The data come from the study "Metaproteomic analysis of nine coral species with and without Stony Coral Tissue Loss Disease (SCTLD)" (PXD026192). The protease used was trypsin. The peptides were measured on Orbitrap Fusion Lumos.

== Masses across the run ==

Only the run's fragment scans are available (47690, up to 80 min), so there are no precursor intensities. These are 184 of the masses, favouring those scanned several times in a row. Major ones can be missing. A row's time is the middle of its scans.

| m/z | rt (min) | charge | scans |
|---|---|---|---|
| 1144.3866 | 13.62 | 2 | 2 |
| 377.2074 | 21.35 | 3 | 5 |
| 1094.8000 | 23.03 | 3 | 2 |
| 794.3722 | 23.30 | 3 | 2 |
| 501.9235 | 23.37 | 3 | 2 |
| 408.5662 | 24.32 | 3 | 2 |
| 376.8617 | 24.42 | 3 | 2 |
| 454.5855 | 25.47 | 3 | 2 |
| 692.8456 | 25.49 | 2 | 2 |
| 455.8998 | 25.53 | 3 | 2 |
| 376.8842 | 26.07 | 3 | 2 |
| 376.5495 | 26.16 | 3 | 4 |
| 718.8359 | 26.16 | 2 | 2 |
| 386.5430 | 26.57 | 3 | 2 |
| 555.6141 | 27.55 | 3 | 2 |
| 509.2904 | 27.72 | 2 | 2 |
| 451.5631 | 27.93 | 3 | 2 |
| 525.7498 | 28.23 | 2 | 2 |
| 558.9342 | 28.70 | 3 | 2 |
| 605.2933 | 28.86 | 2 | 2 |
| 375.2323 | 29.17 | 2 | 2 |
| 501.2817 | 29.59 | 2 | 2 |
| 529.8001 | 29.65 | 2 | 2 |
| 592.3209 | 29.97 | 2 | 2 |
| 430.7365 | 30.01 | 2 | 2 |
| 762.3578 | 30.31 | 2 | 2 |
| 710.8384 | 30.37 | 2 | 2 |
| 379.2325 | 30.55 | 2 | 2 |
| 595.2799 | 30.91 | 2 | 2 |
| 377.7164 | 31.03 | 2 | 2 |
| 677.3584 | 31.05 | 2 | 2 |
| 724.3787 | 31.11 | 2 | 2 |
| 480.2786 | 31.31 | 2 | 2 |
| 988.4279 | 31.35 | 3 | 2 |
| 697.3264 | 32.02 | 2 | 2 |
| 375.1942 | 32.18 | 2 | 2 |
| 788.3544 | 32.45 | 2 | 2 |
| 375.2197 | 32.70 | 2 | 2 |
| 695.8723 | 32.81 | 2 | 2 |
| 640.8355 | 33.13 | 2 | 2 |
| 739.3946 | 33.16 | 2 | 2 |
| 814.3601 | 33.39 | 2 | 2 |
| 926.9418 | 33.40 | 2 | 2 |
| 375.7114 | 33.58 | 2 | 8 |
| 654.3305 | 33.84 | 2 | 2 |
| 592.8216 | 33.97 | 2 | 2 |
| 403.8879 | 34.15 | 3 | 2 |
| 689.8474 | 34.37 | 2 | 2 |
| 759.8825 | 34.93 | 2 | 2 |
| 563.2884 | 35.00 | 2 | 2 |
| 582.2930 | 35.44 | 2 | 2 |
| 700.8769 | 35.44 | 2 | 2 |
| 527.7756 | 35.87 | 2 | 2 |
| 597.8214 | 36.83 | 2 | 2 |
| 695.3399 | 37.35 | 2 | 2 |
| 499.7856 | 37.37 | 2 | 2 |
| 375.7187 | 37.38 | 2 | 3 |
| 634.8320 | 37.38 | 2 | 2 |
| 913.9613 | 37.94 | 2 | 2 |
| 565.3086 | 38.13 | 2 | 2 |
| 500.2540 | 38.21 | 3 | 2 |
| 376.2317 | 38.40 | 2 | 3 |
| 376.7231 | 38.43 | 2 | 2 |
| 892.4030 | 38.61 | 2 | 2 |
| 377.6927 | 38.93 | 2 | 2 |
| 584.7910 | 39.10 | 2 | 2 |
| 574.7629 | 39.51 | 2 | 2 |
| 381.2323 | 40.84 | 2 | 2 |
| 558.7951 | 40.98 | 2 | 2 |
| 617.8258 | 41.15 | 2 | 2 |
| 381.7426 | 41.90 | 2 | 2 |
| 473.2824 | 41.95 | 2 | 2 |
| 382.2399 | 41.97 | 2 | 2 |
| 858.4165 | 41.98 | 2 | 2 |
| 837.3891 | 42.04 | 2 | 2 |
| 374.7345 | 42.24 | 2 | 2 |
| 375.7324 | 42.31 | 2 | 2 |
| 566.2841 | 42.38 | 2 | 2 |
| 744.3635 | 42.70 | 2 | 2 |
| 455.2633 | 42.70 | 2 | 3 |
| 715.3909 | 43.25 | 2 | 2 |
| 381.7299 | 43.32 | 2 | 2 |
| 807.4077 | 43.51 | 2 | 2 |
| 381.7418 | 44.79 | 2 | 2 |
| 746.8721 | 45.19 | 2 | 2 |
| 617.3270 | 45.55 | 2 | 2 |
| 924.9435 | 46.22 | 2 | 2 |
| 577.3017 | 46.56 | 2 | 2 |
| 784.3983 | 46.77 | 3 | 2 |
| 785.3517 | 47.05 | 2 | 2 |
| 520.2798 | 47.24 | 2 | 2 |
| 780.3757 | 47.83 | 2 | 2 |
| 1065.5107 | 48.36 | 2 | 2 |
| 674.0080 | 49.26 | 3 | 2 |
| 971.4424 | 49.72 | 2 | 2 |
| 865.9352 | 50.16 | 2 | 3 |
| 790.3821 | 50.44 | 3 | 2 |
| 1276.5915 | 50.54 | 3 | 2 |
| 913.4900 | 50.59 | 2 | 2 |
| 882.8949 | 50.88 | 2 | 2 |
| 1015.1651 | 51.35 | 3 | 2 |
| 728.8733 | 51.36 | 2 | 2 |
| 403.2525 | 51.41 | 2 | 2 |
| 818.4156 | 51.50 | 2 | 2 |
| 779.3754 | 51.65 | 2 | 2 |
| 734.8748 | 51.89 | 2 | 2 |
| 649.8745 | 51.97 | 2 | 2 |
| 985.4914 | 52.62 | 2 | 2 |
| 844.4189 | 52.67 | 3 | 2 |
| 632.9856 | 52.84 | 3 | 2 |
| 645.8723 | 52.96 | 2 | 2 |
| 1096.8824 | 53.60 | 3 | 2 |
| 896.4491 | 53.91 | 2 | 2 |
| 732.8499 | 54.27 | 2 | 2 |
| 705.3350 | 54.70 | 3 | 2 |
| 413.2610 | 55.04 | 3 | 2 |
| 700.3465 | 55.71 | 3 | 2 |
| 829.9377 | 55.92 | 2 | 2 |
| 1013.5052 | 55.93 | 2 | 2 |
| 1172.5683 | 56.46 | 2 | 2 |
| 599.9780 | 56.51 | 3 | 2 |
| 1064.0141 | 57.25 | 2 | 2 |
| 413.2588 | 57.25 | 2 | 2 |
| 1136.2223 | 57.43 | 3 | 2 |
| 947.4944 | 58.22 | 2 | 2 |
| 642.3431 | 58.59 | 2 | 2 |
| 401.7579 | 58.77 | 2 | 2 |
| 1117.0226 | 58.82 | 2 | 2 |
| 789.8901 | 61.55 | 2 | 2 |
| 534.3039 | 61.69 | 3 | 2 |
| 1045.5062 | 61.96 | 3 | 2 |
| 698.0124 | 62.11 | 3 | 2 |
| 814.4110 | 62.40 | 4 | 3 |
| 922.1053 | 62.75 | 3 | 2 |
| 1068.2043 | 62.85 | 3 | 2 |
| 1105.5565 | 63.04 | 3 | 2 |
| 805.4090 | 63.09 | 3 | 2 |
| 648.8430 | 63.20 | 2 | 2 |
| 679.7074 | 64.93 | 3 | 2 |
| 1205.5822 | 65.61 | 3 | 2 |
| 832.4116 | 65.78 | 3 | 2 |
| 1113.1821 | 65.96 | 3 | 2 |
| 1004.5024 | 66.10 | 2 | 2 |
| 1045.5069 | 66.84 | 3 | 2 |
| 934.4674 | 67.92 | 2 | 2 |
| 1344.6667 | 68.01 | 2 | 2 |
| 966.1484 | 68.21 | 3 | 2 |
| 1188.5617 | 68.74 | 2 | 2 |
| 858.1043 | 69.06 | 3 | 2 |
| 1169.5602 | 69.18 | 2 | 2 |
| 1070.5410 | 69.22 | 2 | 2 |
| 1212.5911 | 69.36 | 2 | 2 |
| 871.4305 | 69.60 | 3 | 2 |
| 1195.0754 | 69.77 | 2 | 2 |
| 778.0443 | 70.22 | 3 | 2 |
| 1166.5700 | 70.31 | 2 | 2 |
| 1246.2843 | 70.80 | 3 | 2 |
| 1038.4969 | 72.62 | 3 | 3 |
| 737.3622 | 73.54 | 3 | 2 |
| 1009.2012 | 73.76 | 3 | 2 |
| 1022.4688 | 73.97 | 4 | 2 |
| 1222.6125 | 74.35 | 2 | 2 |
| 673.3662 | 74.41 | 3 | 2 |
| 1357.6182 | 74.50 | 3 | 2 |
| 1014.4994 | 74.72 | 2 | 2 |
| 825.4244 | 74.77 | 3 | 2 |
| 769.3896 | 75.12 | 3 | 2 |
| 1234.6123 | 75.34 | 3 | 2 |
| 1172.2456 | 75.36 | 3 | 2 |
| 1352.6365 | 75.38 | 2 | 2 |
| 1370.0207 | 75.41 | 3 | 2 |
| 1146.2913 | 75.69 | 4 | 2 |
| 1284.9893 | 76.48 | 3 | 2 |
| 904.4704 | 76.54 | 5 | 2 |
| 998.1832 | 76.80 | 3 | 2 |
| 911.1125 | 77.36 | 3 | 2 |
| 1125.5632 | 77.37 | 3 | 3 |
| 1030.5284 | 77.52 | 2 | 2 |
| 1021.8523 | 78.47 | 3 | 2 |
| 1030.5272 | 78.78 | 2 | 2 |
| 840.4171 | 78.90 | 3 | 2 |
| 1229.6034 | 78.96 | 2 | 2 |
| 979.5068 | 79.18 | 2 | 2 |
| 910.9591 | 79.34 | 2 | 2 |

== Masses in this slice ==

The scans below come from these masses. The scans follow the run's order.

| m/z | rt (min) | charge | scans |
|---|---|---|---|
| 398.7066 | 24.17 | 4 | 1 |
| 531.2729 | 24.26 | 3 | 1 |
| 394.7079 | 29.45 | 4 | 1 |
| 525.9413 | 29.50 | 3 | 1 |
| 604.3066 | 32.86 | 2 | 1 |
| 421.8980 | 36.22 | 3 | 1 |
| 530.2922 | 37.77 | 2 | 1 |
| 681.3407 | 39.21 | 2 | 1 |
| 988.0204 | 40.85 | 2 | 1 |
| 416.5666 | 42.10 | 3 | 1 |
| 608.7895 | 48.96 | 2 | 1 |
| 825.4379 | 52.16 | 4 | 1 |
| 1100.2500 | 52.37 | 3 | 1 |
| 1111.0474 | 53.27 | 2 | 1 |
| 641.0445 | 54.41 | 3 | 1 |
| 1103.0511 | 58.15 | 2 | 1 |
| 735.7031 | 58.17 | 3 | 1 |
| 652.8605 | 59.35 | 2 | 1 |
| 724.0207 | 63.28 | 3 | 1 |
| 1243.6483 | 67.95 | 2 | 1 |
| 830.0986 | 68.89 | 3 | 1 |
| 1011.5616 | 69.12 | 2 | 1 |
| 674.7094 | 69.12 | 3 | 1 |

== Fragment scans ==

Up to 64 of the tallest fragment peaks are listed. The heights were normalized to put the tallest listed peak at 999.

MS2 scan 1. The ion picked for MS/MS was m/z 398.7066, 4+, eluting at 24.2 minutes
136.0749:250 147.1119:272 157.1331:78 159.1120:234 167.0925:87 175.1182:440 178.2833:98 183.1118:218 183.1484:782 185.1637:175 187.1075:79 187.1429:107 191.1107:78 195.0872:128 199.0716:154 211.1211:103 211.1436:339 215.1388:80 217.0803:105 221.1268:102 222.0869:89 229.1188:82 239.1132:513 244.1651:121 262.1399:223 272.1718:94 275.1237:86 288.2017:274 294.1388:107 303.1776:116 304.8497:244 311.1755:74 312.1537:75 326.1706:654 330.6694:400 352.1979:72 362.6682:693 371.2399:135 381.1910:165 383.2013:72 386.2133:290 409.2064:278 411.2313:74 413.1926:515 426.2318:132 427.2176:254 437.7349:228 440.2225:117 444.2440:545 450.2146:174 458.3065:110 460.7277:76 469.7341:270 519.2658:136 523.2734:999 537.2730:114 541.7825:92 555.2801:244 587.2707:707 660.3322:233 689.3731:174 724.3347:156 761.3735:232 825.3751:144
Ions assigned:
- 175.1182: y1
- 303.1776: y2
- 450.2146: y3
- 587.2707: y4
- 294.1388: y4++
- 724.3347: y5
- 362.6682: y5++
- 825.3751: y6
- 413.1926: y6++
- 469.7341: y7++
- 519.2658: y8++
- 211.1436: b2
- 326.1706: b3
- 427.2176: b4
- 555.2801: b5
- 386.2133: y3-CH4SO
- 523.2734: y4-CH4SO
- 262.1399: y4-CH4SO++
- 660.3322: y5-CH4SO
- 330.6694: y5-CH4SO++
- 761.3735: y6-CH4SO
- 381.1910: y6-CH4SO++
- 437.7349: y7-CH4SO++
- 460.7277: y7-H2O++
- 409.2064: b4-H2O
- 183.1484: a2
- 187.1429: int IT-CO
- 199.0716: int DT-H2O
- 215.1388: int IT
- 217.0803: int DT
- 229.1188: int ID
- 239.1132: int TH
- 275.1237: int HH
- 352.1979: int ITH
Top candidate: PIDTQVITHHM[Oxidation]QR 0.99

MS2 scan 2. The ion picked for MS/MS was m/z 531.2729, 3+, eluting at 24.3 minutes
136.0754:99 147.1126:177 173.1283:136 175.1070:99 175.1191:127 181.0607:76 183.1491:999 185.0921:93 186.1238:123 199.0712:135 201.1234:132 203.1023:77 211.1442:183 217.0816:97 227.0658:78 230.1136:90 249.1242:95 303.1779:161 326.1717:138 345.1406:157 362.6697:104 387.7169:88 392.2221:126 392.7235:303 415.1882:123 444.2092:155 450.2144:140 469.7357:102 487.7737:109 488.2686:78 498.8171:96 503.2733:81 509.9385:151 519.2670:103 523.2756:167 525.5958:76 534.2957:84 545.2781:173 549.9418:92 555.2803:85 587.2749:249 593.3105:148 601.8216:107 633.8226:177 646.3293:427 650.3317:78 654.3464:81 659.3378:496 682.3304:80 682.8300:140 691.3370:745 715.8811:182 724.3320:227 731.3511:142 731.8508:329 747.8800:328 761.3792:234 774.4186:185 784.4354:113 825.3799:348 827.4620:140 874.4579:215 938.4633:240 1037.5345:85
Same neutral mass as scan 1, in a different charge state and at about the same time. Shared peaks include scan 1's y2, y3, y4, y5, y5++, y6, y7++ and y8++.
Ions assigned:
- 175.1191: y1
- 303.1779: y2
- 450.2144: y3
- 587.2749: y4
- 724.3320: y5
- 362.6697: y5++
- 825.3799: y6
- 938.4633: y7
- 469.7357: y7++
- 1037.5345: y8
- 519.2670: y8++
- 633.8226: y10++
- 691.3370: y11++
- 747.8800: y12++
- 211.1442: b2
- 326.1717: b3
- 555.2803: b5
- 654.3464: b6
- 503.2733: b9++
- 523.2756: y4-CH4SO
- 761.3792: y6-CH4SO
- 601.8216: y10-CH4SO++
- 659.3378: y11-CH4SO++
- 682.3304: y11-H2O++
- 682.8300: y11-NH3++
- 715.8811: y12-CH4SO++
- 183.1491: a2
- 509.9385: precursor-CH4SO+++
- 525.5958: precursor-NH3+++
- 199.0712: int DT-H2O
- 217.0816: int DT
- 230.1136: int TQ
- 345.1406: int DTQ
- 444.2092: int DTQV
Top candidate: PIDTQVITHHM[Oxidation]QR 0.99

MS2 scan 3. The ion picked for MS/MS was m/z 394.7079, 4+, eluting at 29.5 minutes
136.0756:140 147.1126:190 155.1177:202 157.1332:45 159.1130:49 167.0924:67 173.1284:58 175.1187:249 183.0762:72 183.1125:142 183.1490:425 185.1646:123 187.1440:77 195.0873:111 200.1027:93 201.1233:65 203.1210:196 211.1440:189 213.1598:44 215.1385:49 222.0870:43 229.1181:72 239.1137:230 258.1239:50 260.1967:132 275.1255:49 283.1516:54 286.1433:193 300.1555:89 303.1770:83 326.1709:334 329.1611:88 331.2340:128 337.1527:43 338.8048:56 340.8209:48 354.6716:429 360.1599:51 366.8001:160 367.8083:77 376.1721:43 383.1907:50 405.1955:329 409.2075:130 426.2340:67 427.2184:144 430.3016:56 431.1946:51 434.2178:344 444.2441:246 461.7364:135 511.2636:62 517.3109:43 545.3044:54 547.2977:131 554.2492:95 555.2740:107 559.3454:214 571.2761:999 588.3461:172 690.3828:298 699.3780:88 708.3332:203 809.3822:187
Compared with scan 2, this peptide measures about 15.99 Da lighter. The peaks in common include that scan's b2, b3, b5, y1 and y2. Shifted by that mass, divided by the ion's charge: that scan's y3 to 434.2178, y4 to 571.2761, y5 to 708.3332, y5++ to 354.6716, y6 to 809.3822.
Ions assigned:
- 175.1187: y1
- 303.1770: y2
- 434.2178: y3
- 571.2761: y4
- 286.1433: y4++
- 708.3332: y5
- 354.6716: y5++
- 809.3822: y6
- 405.1955: y6++
- 461.7364: y7++
- 211.1440: b2
- 326.1709: b3
- 427.2184: b4
- 555.2740: b5
- 554.2492: y4-NH3
- 409.2075: b4-H2O
- 183.1490: a2
- 185.1646: int VI-CO
- 187.1440: int IT-CO
- 201.1233: int ID-CO
- 213.1598: int VI
- 215.1385: int IT
- 229.1181: int ID
- 239.1137: int TH
- 275.1255: int HH
- 376.1721: int THH
Top candidate: PIDTQVITHHMQR 0.99

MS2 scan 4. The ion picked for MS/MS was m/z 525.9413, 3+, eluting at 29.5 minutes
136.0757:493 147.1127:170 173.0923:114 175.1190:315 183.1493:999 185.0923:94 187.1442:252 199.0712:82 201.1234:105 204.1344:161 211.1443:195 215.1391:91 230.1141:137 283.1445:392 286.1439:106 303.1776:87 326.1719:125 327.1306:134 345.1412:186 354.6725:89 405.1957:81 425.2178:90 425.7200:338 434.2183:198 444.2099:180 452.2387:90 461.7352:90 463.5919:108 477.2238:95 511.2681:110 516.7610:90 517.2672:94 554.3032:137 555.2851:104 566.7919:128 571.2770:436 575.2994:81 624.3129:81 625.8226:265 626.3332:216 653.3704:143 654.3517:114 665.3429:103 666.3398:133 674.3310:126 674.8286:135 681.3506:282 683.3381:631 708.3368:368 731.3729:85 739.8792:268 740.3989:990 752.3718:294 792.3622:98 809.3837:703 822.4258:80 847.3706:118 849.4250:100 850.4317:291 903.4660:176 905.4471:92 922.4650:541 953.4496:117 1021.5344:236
The same neutral mass as scan 3, in a different charge state and at about the same time. Recurring here: scan 3's y3, y4, y4++, y5, y5++, y6, y6++ and y7++.
Ions assigned:
- 175.1190: y1
- 303.1776: y2
- 434.2183: y3
- 571.2770: y4
- 286.1439: y4++
- 708.3368: y5
- 354.6725: y5++
- 809.3837: y6
- 405.1957: y6++
- 922.4650: y7
- 461.7352: y7++
- 1021.5344: y8
- 511.2681: y8++
- 575.2994: y9++
- 625.8226: y10++
- 683.3381: y11++
- 739.8792: y12++
- 211.1443: b2
- 326.1719: b3
- 654.3517: b6
- 792.3622: y6-NH3
- 905.4471: y7-NH3
- 566.7919: y9-NH3++
- 674.3310: y11-H2O++
- 674.8286: y11-NH3++
- 731.3729: y12-NH3++
- 183.1493: a2
- 187.1442: int IT-CO
- 215.1391: int IT
- 230.1141: int TQ
- 327.1306: int DTQ-H2O
- 345.1412: int DTQ
- 444.2099: int DTQV
Top candidate: PIDTQVITHHMQR 0.99

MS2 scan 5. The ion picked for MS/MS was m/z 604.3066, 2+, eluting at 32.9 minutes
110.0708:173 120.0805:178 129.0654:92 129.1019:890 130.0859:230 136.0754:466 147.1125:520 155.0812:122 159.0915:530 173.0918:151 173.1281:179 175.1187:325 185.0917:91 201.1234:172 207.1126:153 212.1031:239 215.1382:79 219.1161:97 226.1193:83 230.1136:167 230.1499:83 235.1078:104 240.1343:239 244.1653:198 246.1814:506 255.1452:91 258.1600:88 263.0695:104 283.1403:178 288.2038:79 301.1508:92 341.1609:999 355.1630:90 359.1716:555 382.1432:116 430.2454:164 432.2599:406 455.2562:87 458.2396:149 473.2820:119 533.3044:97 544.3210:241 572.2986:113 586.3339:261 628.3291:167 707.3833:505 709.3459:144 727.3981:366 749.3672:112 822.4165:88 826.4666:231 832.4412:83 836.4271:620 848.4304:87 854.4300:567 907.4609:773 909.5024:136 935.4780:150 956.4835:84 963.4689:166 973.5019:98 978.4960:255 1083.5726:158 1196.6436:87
Ions assigned:
- 175.1187: y1
- 288.2038: y2
- 473.2820: y4
- 544.3210: y5
- 707.3833: y6
- 836.4271: y7
- 907.4609: y8
- 978.4960: y9
- 129.0654: b2
- 230.1136: b3
- 301.1508: b4
- 212.1031: b3-H2O
- 283.1403: b4-H2O
- 136.0754: Y immonium
Top candidate: GATAAEYAANLR 0.99

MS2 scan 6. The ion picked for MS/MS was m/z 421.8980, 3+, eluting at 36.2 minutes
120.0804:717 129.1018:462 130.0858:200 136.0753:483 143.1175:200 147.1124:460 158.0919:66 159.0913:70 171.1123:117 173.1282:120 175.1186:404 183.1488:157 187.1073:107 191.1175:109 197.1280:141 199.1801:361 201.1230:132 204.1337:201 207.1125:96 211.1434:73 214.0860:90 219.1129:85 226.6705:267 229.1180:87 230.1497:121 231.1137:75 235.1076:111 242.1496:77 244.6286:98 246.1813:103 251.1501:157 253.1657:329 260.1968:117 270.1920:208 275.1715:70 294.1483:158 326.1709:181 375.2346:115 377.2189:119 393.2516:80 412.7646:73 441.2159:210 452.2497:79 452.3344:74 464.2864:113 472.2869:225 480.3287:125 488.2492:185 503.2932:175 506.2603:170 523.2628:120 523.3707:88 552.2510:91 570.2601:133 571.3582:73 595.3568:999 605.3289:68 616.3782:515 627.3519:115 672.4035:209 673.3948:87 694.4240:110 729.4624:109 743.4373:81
Ions assigned:
- 147.1124: y1
- 294.1483: y2
- 441.2159: y3
- 570.2601: y4
- 270.1920: b2
- 480.3287: b4
- 595.3568: b5
- 694.4240: b6
- 129.1018: y1-H2O
- 130.0858: y1-NH3
- 230.1497: y2-CH4SO
- 377.2189: y3-CH4SO
- 506.2603: y4-CH4SO
- 552.2510: y4-H2O
- 605.3289: y5-CH4SO
- 253.1657: b2-NH3
- 175.1186: b3-H2O++
- 452.3344: a4
- 326.1709: int PID
- 120.0804: F immonium
Top candidate: LRPIDVEFM[Oxidation]K 0.98

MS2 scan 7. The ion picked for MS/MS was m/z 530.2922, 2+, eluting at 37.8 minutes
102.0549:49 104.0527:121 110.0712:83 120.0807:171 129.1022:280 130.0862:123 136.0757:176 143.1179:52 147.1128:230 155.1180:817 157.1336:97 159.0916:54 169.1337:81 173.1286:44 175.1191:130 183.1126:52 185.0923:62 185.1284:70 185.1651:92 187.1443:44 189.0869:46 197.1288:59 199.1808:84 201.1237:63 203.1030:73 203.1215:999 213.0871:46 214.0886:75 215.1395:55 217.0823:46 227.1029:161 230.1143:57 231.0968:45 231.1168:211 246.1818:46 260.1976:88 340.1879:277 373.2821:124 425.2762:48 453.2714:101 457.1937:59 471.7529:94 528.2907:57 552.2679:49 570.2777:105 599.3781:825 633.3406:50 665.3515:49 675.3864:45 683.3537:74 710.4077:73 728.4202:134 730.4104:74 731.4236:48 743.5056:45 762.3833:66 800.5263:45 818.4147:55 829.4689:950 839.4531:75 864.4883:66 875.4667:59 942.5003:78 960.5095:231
Ions assigned:
- 147.1128: y1
- 260.1976: y2
- 373.2821: y3
- 599.3781: y5
- 728.4202: y6
- 829.4689: y7
- 960.5095: y8
- 231.1168: b2
- 129.1022: y1-H2O
- 130.0862: y1-NH3
- 710.4077: y6-H2O
- 942.5003: y8-H2O
- 471.7529: y8-H2O++
- 203.1215: a2
- 203.1030: int TE-CO
- 213.0871: int TE-H2O
- 227.1029: int EP
- 231.0968: int TE
- 340.1879: int PEL
- 453.2714: int PELL
- 457.1937: int TEPE
- 102.0549: E immonium
- 104.0527: M immonium
Top candidate: VMTEPELLK 0.99

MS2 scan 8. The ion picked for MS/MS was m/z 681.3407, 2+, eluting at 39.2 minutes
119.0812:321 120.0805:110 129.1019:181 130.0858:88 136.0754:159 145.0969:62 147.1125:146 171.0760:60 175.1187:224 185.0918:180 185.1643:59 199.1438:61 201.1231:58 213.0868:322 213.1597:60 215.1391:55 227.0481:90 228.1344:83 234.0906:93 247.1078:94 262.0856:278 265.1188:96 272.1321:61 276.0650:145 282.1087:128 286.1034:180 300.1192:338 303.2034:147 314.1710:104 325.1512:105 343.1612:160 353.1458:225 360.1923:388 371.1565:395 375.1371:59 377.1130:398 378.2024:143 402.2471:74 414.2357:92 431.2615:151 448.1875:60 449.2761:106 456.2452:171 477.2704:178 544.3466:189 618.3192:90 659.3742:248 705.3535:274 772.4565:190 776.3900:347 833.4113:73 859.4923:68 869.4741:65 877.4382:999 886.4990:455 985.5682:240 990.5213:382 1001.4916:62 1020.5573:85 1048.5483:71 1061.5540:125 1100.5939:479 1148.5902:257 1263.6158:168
Ions assigned:
- 147.1125: y1
- 303.2034: y3
- 431.2615: y4
- 544.3466: y5
- 659.3742: y6
- 772.4565: y7
- 886.4990: y8
- 985.5682: y9
- 1100.5939: y10
- 262.0856: b2
- 377.1130: b3
- 129.1019: y1-H2O
- 130.0858: y1-NH3
- 414.2357: y4-NH3
- 869.4741: y8-NH3
- 234.0906: a2
- 343.1612: int NLD
- 456.2452: int NLDI
Top candidate: TC[Carbamidomethyl]DVNLDIQGVK 0.99

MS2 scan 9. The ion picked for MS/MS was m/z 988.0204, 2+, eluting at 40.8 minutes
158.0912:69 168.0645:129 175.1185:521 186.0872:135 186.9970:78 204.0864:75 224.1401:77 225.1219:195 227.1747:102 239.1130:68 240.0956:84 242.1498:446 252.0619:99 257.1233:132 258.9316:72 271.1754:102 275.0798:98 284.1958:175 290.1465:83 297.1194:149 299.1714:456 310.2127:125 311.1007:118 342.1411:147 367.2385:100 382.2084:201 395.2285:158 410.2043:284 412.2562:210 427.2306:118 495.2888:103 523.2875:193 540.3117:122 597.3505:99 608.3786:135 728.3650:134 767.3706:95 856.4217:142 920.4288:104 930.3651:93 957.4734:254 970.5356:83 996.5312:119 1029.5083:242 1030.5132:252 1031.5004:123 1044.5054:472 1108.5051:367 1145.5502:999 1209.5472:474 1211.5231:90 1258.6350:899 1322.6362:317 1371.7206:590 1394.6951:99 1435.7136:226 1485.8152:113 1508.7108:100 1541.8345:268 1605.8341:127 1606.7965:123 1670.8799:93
Ions assigned:
- 175.1185: y1
- 290.1465: y2
- 920.4288: y7
- 1108.5051: y9
- 1209.5472: y10
- 1322.6362: y11
- 1435.7136: y12
- 1605.8341: y14
- 242.1498: b2
- 427.2306: b4
- 540.3117: b5
- 158.0912: y1-NH3
- 728.3650: y6-CH4SO
- 856.4217: y7-CH4SO
- 957.4734: y8-CH4SO
- 1044.5054: y9-CH4SO
- 1145.5502: y10-CH4SO
- 1258.6350: y11-CH4SO
- 1371.7206: y12-CH4SO
- 1541.8345: y14-CH4SO
- 224.1401: b2-H2O
- 225.1219: b2-NH3
- 410.2043: b4-NH3
- 523.2875: b5-NH3
- 284.1958: int GLL
- 299.1714: int QGL
- 412.2562: int QGLL
Top candidate: LQQGLLLTSTQQQM[Oxidation]VDR 0.99

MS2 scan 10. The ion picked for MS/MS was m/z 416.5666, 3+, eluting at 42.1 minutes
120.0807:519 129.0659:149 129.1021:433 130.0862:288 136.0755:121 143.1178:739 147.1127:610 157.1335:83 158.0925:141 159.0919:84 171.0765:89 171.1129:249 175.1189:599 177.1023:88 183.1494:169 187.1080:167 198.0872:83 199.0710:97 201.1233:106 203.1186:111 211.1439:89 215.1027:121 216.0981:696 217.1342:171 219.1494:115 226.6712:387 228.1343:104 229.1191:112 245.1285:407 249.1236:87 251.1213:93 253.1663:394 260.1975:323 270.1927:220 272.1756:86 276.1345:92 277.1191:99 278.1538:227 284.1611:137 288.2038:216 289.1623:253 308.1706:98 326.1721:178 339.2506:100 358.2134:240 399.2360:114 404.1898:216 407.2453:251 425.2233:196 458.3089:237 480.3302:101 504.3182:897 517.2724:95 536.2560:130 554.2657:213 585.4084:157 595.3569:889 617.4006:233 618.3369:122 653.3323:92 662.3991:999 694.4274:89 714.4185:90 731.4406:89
Against scan 6, the neutral mass is about 15.99 Da lighter. The peaks in common include scan 6's b2, b4, b5, b6 and y1. Shifted by that mass: that scan's y2 to 278.1538, y3 to 425.2233, y4 to 554.2657.
Ions assigned:
- 147.1127: y1
- 278.1538: y2
- 425.2233: y3
- 554.2657: y4
- 653.3323: y5
- 270.1927: b2
- 480.3302: b4
- 595.3569: b5
- 694.4274: b6
- 129.1021: y1-H2O
- 130.0862: y1-NH3
- 536.2560: y4-H2O
- 253.1663: b2-NH3
- 175.1189: b3-H2O++
- 339.2506: a3
- 326.1721: int PID
- 120.0807: F immonium
Top candidate: LRPIDVEFMK 0.98

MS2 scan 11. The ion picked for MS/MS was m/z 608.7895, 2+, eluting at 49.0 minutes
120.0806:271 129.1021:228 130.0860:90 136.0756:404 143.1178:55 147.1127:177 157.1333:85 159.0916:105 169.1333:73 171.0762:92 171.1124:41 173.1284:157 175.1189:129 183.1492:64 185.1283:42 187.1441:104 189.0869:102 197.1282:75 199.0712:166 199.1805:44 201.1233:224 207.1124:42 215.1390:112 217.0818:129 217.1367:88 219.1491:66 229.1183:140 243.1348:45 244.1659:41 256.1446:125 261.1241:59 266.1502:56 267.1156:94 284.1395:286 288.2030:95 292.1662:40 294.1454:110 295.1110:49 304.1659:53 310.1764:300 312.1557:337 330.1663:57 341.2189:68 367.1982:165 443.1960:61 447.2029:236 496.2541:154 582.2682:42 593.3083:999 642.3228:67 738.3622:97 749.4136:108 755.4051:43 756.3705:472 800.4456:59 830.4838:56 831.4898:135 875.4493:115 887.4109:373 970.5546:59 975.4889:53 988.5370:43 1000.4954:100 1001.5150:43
Ions assigned:
- 147.1127: y1
- 310.1764: y2
- 496.2541: y3
- 593.3083: y4
- 756.3705: y5
- 887.4109: y6
- 1000.4954: y7
- 217.0818: b2
- 330.1663: b3
- 129.1021: y1-H2O
- 130.0860: y1-NH3
- 292.1662: y2-H2O
- 199.0712: b2-H2O
- 312.1557: b3-H2O
- 443.1960: b4-H2O
- 189.0869: a2
- 173.1284: int SI-CO
- 201.1233: int SI
- 256.1446: int PW-CO
- 261.1241: int YP
- 267.1156: int MY-CO
- 284.1395: int PW
- 295.1110: int MY
- 447.2029: int YPW
- 136.0756: Y immonium
- 159.0916: W immonium
Top candidate: ESIMYPWYK 0.99

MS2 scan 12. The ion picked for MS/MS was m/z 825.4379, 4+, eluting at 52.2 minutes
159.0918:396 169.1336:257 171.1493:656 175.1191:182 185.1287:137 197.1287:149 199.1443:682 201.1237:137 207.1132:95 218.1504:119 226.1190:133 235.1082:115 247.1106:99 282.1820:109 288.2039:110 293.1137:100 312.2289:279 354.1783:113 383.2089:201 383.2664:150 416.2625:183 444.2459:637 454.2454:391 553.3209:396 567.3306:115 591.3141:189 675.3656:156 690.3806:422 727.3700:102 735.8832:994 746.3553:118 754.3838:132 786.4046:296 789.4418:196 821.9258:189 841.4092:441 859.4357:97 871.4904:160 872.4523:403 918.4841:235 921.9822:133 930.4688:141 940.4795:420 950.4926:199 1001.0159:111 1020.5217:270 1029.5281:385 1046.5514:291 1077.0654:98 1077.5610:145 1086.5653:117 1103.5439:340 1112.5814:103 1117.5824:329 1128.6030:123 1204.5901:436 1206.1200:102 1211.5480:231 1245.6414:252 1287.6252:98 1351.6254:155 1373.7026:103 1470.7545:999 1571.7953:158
Ions assigned:
- 175.1191: y1
- 288.2039: y2
- 416.2625: y3
- 553.3209: y4
- 690.3806: y5
- 789.4418: y6
- 918.4841: y7
- 1046.5514: y8
- 1117.5824: y9
- 1245.6414: y10
- 1373.7026: y11
- 1470.7545: y12
- 735.8832: y12++
- 1571.7953: y13
- 786.4046: y13++
- 821.9258: y14++
- 872.4523: y15++
- 921.9822: y16++
- 950.4926: y17++
- 1001.0159: y18++
- 1029.5281: y19++
- 199.1443: b2
- 312.2289: b3
- 383.2664: b4
- 675.3656: b6
- 871.4904: b8
- 1128.6030: b10
- 727.3700: y12-NH3++
- 1020.5217: y19-H2O++
- 1077.0654: y20-H2O++
- 1077.5610: y20-NH3++
- 1112.5814: y21-H2O++
- 1206.1200: y22-NH3++
- 171.1493: a2
- 169.1336: int PV-CO
- 185.1287: int IA
- 197.1287: int PV
- 201.1237: int VT
- 207.1132: int AY-CO
- 226.1190: int PQ
- 235.1082: int AY
- 293.1137: int YE
- 354.1783: int PQQ
- 383.2089: int PVW
- 454.2454: int PVWA
- 567.3306: int PVWAI
- 159.0918: W immonium
Top candidate: VVIAYEPVWAIGTGVTATPQQAQEVHHQLR 0.99

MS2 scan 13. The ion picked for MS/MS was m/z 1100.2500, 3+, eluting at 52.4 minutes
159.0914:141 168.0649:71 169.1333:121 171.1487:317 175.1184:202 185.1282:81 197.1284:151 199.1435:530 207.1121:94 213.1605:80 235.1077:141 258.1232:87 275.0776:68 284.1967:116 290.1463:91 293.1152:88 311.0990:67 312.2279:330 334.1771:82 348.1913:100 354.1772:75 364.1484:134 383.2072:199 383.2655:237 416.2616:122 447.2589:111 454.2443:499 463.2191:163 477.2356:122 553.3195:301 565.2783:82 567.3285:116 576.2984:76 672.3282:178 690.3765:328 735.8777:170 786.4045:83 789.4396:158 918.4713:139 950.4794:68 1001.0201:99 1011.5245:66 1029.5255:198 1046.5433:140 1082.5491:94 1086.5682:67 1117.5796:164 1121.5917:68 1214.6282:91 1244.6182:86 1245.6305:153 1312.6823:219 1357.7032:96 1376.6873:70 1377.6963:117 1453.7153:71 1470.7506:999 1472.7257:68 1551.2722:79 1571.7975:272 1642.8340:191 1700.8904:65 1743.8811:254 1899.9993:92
Same neutral mass as scan 12, at another charge and at about the same time. Recurring here: scan 12's y10, y12, y12++, y13, y13++, y17++, y18++ and y19++.
Ions assigned:
- 175.1184: y1
- 416.2616: y3
- 553.3195: y4
- 690.3765: y5
- 789.4396: y6
- 1046.5433: y8
- 1117.5796: y9
- 1245.6305: y10
- 1470.7506: y12
- 735.8777: y12++
- 1571.7975: y13
- 786.4045: y13++
- 1642.8340: y14
- 1743.8811: y15
- 950.4794: y17++
- 1001.0201: y18++
- 1029.5255: y19++
- 1121.5917: y21++
- 1214.6282: y22++
- 1312.6823: y24++
- 199.1435: b2
- 312.2279: b3
- 383.2655: b4
- 1453.7153: y12-NH3
- 171.1487: a2
- 169.1333: int PV-CO
- 185.1282: int IA
- 197.1284: int PV
- 207.1121: int AY-CO
- 213.1605: int VI
- 235.1077: int AY
- 258.1232: int WA
- 284.1967: int VIA
- 348.1913: int IAY
- 354.1772: int PQQ
- 364.1484: int AYE
- 383.2072: int PVW
- 447.2589: int VIAY
- 454.2443: int PVWA
- 477.2356: int IAYE
- 567.3285: int PVWAI
- 159.0914: W immonium
Top candidate: VVIAYEPVWAIGTGVTATPQQAQEVHHQLR 0.99

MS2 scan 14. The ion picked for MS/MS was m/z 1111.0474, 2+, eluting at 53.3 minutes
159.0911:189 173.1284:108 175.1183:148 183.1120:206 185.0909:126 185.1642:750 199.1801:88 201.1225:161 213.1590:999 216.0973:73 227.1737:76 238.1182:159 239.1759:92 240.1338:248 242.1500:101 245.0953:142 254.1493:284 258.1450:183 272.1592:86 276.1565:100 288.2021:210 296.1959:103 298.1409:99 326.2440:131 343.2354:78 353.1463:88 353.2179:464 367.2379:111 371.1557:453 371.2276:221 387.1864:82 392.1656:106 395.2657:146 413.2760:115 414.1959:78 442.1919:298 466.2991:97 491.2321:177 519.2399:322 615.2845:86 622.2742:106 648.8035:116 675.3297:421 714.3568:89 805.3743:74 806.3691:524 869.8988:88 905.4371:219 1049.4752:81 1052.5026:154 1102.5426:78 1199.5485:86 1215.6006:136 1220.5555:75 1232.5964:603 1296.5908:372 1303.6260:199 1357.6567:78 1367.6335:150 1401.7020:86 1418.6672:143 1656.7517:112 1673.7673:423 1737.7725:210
Ions assigned: no ion series assigned
Top candidate: no reliable match

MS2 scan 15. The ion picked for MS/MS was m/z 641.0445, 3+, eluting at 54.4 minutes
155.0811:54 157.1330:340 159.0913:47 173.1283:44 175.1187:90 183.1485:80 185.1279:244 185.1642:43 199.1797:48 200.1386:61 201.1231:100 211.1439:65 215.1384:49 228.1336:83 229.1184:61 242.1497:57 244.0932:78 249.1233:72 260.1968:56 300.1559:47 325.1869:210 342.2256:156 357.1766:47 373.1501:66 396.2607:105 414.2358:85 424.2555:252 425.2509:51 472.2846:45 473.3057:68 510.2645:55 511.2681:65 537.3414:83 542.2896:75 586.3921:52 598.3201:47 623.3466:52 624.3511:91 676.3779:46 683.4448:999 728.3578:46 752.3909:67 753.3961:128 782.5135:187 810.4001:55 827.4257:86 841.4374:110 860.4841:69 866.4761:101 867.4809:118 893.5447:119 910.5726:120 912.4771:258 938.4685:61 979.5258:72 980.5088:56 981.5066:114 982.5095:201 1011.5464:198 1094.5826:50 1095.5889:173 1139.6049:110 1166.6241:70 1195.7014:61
Ions assigned:
- 260.1968: y2
- 473.3057: y4
- 586.3921: y5
- 683.4448: y6
- 342.2256: y6++
- 782.5135: y7
- 910.5726: y8
- 185.1279: b2
- 598.3201: b6
- 912.4771: b9
- 1011.5464: b10
- 1139.6049: b11
- 893.5447: y8-NH3
- 860.4841: y16-NH3++
- 157.1330: a2
- 183.1485: int PL-CO
- 200.1386: int VQ-CO
- 211.1439: int PL
- 228.1336: int VQ
- 242.1497: int LQ
- 244.0932: int QD
- 325.1869: int QVP
- 357.1766: int LQD
- 424.2555: int VQVP
- 537.3414: int PLNVI
Top candidate: ALQDGLRSAVQVPLNVIK 0.99

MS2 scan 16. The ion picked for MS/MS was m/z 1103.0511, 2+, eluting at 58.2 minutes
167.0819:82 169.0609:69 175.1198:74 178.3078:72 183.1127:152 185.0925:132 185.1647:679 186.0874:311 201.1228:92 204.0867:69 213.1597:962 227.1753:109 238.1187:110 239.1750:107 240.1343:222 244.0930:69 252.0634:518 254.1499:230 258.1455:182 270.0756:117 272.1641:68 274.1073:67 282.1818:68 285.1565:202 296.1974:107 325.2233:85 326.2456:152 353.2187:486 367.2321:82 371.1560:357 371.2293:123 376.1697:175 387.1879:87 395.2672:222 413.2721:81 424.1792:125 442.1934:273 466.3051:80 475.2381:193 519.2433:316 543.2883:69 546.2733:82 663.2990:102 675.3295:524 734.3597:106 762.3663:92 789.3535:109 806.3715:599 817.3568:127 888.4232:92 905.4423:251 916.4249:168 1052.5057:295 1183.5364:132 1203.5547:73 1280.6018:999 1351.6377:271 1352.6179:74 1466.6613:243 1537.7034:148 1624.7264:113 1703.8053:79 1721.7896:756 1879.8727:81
Ions assigned:
- 519.2433: y4
- 675.3295: y6
- 806.3715: y7
- 905.4423: y8
- 1052.5057: y9
- 1183.5364: y10
- 1280.6018: y11
- 1351.6377: y12
- 1466.6613: y13
- 1537.7034: y14
- 1624.7264: y15
- 1721.7896: y16
- 1879.8727: y18
- 213.1597: b2
- 326.2456: b3
- 413.2721: b4
- 258.1455: y2-H2O
- 387.1879: y3-H2O
- 789.3535: y7-NH3
- 888.4232: y8-NH3
- 395.2672: b4-H2O
- 466.3051: b5-H2O
- 185.1647: a2
- 167.0819: int PS-H2O
- 183.1127: int IS-H2O
- 185.0925: int PS
- 201.1228: int IS
- 227.1753: int II
- 244.0930: int NE
- 371.1560: int PSAD
- 376.1697: int PMF
- 442.1934: int PSADA
- 475.2381: int PMFV
- 663.2990: int PMFVMG
Top candidate: VIISAPSADAPMFVMGVNED[Methyl]K 0.75; alternatively VIISAPSADAPMFVMGVNE[Methyl]DK 0.10
The site of the modification is ambiguous.

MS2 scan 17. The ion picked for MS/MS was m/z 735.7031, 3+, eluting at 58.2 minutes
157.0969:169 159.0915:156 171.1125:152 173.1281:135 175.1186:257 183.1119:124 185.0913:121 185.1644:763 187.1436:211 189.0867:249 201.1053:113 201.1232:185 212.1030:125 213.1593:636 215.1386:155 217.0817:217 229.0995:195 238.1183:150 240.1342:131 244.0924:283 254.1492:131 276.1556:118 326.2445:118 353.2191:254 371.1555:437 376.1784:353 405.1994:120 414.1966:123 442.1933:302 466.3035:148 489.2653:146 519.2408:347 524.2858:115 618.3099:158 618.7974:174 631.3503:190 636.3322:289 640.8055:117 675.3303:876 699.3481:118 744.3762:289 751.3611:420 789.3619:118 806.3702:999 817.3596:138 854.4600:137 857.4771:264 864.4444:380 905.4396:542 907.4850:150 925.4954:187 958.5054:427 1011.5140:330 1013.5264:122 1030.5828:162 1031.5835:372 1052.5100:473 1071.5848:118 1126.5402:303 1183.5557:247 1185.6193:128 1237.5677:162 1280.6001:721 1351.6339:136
Ions assigned: no ion series assigned
Top candidate: no confident match

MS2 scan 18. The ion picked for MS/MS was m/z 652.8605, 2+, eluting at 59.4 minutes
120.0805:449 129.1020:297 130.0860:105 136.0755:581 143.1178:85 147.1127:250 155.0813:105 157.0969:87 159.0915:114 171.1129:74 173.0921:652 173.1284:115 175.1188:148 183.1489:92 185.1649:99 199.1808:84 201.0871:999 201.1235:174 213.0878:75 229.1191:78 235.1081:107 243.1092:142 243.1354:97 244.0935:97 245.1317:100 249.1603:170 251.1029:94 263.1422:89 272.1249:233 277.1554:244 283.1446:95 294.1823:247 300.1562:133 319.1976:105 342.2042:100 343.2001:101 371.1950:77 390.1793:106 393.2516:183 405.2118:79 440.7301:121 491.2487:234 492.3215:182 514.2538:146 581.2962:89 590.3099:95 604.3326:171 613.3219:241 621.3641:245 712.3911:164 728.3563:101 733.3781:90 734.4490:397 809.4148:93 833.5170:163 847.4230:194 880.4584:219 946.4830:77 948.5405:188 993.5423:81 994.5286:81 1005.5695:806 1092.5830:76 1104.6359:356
Ions assigned:
- 147.1127: y1
- 294.1823: y2
- 393.2516: y3
- 492.3215: y4
- 621.3641: y5
- 734.4490: y6
- 833.5170: y7
- 948.5405: y8
- 1005.5695: y9
- 1104.6359: y10
- 201.0871: b2
- 300.1562: b3
- 129.1020: y1-H2O
- 130.0860: y1-NH3
- 277.1554: y2-NH3
- 604.3326: y5-NH3
- 173.0921: a2
- 157.0969: int VG
- 201.1235: int EV-CO
- 229.1191: int EV
- 243.1354: int IE
- 272.1249: int VGD
- 342.2042: int VIE
- 371.1950: int VGDV
- 120.0805: F immonium
Top candidate: AEVGDVIEVVFK 0.99

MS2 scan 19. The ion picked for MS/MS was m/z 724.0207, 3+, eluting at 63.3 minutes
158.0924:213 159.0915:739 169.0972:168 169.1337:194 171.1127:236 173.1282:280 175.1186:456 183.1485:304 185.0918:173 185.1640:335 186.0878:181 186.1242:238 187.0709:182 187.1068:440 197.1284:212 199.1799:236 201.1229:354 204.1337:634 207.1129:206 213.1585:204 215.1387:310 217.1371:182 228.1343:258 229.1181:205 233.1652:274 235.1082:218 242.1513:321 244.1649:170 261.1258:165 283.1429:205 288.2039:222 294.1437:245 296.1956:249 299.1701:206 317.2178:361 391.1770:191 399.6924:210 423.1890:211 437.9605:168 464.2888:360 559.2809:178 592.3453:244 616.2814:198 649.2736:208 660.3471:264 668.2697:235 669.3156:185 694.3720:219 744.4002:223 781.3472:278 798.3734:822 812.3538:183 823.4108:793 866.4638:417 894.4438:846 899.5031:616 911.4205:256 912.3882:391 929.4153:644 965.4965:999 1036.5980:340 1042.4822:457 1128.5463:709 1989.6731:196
Ions assigned:
- 204.1337: y2
- 317.2178: y3
- 464.2888: y4
- 592.3453: y5
- 823.4108: y7
- 894.4438: y8
- 965.4965: y9
- 1128.5463: y10
- 242.1513: b2
- 299.1701: b3
- 798.3734: b7
- 929.4153: b8
- 1042.4822: b9
- 186.1242: y2-H2O
- 187.1068: y2-NH3
- 781.3472: b7-NH3
- 912.3882: b8-NH3
- 158.0924: int QG-CO
- 171.1127: int LG
- 186.0878: int QG
- 207.1129: int YA-CO
- 235.1082: int YA
Top candidate: IQGQNQEMLYAACQQFLGK 0.99

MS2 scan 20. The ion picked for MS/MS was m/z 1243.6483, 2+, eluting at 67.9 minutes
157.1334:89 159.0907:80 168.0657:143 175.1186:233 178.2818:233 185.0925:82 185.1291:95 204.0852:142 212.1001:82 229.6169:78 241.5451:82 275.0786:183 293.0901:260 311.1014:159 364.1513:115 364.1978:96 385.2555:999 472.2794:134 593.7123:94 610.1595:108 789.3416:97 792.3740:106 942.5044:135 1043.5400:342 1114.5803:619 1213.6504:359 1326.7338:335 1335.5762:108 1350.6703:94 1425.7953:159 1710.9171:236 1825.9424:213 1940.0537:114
Ions assigned:
- 175.1186: y1
- 385.2555: y3
- 942.5044: y9
- 1043.5400: y10
- 1114.5803: y11
- 1213.6504: y12
- 1326.7338: y13
- 1425.7953: y14
- 1710.9171: y18
- 1825.9424: y19
- 185.1291: b2
- 157.1334: a2
- 364.1513: int TDF
Top candidate: AITDFIDGGGNVLVATNSAIGDPIR 0.90

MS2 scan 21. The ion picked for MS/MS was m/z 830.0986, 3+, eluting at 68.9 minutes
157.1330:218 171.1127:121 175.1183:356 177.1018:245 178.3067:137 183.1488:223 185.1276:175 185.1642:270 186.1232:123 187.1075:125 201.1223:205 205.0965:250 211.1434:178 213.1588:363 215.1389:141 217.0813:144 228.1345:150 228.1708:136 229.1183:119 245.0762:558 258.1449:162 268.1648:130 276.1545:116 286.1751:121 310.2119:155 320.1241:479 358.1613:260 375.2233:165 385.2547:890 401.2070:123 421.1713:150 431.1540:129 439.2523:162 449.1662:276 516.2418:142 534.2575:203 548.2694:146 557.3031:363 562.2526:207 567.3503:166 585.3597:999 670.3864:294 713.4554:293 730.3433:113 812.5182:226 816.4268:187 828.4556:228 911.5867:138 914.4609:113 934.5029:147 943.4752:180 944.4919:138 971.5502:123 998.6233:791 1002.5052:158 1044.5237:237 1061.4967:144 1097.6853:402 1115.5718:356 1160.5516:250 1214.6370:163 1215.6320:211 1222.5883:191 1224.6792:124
Ions assigned:
- 175.1183: y1
- 385.2547: y3
- 557.3031: y5
- 670.3864: y6
- 828.4556: y8
- 943.4752: y9
- 1044.5237: y10
- 1115.5718: y11
- 1214.6370: y12
- 185.1276: b2
- 286.1751: b3
- 401.2070: b4
- 548.2694: b5
- 1061.4967: b11
- 1160.5516: b12
- 268.1648: b3-H2O
- 157.1330: a2
- 1215.6320: y12 13C
Top candidate: AITDFIDGGGNVLVATN[Deamidated]SAIGDPIR with an M+1 precursor 0.90

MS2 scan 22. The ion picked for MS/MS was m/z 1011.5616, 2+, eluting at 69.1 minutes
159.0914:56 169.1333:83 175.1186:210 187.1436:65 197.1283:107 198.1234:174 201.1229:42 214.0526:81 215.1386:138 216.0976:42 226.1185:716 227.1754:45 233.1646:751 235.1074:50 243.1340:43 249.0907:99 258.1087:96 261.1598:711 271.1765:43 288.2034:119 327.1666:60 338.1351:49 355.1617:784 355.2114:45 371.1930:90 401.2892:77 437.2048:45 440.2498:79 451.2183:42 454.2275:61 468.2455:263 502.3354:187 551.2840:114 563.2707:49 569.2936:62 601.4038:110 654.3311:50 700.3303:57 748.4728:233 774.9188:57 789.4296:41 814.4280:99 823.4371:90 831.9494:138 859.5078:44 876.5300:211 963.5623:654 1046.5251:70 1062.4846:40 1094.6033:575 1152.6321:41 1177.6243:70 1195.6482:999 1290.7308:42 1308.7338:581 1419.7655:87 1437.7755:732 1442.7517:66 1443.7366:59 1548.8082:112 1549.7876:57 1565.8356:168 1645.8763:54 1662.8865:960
Ions assigned:
- 175.1186: y1
- 288.2034: y2
- 401.2892: y3
- 502.3354: y4
- 601.4038: y5
- 748.4728: y6
- 876.5300: y7
- 963.5623: y8
- 1094.6033: y9
- 1195.6482: y10
- 1308.7338: y11
- 1437.7755: y12
- 1565.8356: y13
- 1662.8865: y14
- 831.9494: y14++
- 261.1598: b2
- 271.1765: y2-NH3
- 859.5078: y7-NH3
- 1290.7308: y11-H2O
- 1419.7655: y12-H2O
- 1548.8082: y13-NH3
- 1645.8763: y14-NH3
- 823.4371: y14-NH3++
- 233.1646: a2
- 169.1333: int VP-CO
- 187.1436: int LT-CO
- 197.1283: int VP
- 198.1234: int PQ-CO
- 201.1229: int VT
- 215.1386: int LT
- 216.0976: int SQ
- 226.1185: int PQ
- 227.1754: int II
- 243.1340: int EL
- 258.1087: int QE
- 355.1617: int PQE
- 371.1930: int QEL
- 454.2275: int VPQE
- 468.2455: int PQEL
- 569.2936: int PQELT
- 700.3303: int PQELTM
Top candidate: FLVPQELTMSQFVTIIR 0.99

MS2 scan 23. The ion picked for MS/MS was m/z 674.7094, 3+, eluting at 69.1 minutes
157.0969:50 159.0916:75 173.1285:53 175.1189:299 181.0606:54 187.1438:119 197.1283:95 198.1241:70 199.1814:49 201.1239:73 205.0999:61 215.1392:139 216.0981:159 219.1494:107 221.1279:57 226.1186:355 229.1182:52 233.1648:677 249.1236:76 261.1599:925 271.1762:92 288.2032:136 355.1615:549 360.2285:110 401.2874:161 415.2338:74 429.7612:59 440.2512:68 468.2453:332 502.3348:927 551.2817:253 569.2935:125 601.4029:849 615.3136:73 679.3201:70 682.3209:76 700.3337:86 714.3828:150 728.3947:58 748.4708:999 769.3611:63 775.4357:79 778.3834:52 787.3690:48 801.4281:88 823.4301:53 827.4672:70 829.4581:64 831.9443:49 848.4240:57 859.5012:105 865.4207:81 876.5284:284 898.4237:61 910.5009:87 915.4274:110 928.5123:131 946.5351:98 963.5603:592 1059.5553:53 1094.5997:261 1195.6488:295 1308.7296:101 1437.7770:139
The same neutral mass as scan 22, in a different charge state and at about the same time. The peaks in common include that scan's y6, y7, y8, y9, y10, y11, y12 and y14++.
Ions assigned:
- 175.1189: y1
- 288.2032: y2
- 401.2874: y3
- 502.3348: y4
- 601.4029: y5
- 748.4708: y6
- 876.5284: y7
- 963.5603: y8
- 1094.5997: y9
- 1195.6488: y10
- 1308.7296: y11
- 1437.7770: y12
- 831.9443: y14++
- 261.1599: b2
- 360.2285: b3
- 714.3828: b6
- 827.4672: b7
- 928.5123: b8
- 1059.5553: b9
- 271.1762: y2-NH3
- 859.5012: y7-NH3
- 429.7612: y7-H2O++
- 946.5351: y8-NH3
- 823.4301: y14-NH3++
- 910.5009: b8-H2O
- 233.1648: a2
- 173.1285: int VT-CO
- 187.1438: int LT-CO
- 197.1283: int VP
- 198.1241: int PQ-CO
- 201.1239: int VT
- 215.1392: int LT
- 216.0981: int SQ
- 226.1186: int PQ
- 355.1615: int PQE
- 468.2453: int PQEL
- 569.2935: int PQELT
- 700.3337: int PQELTM
Top candidate: FLVPQELTMSQFVTIIR 0.99

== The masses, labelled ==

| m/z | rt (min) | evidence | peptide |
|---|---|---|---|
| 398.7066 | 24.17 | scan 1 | PIDTQVITHHM[Oxidation]QR |
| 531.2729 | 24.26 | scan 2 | PIDTQVITHHM[Oxidation]QR |
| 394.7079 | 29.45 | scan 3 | PIDTQVITHHMQR |
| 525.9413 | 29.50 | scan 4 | PIDTQVITHHMQR |
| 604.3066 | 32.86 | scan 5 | GATAAEYAANLR |
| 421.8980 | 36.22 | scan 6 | LRPIDVEFM[Oxidation]K |
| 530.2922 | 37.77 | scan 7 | VMTEPELLK |
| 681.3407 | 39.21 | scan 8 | TC[Carbamidomethyl]DVNLDIQGVK |
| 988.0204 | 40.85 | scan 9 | LQQGLLLTSTQQQM[Oxidation]VDR |
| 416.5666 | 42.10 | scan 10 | LRPIDVEFMK |
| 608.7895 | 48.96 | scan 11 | ESIMYPWYK |
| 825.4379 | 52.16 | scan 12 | VVIAYEPVWAIGTGVTATPQQAQEVHHQLR |
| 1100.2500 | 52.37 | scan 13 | VVIAYEPVWAIGTGVTATPQQAQEVHHQLR |
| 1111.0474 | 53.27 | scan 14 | not assigned |
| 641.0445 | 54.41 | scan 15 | ALQDGLRSAVQVPLNVIK |
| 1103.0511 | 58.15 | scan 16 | VIISAPSADAPMFVMGVNED[Methyl]K (site uncertain) |
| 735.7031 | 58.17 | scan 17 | not assigned |
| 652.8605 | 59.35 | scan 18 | AEVGDVIEVVFK |
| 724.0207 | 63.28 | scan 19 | IQGQNQEMLYAACQQFLGK |
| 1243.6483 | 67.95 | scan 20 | AITDFIDGGGNVLVATNSAIGDPIR |
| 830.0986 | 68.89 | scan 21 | AITDFIDGGGNVLVATN[Deamidated]SAIGDPIR with an M+1 precursor |
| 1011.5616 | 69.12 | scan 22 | FLVPQELTMSQFVTIIR |
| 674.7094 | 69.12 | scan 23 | FLVPQELTMSQFVTIIR |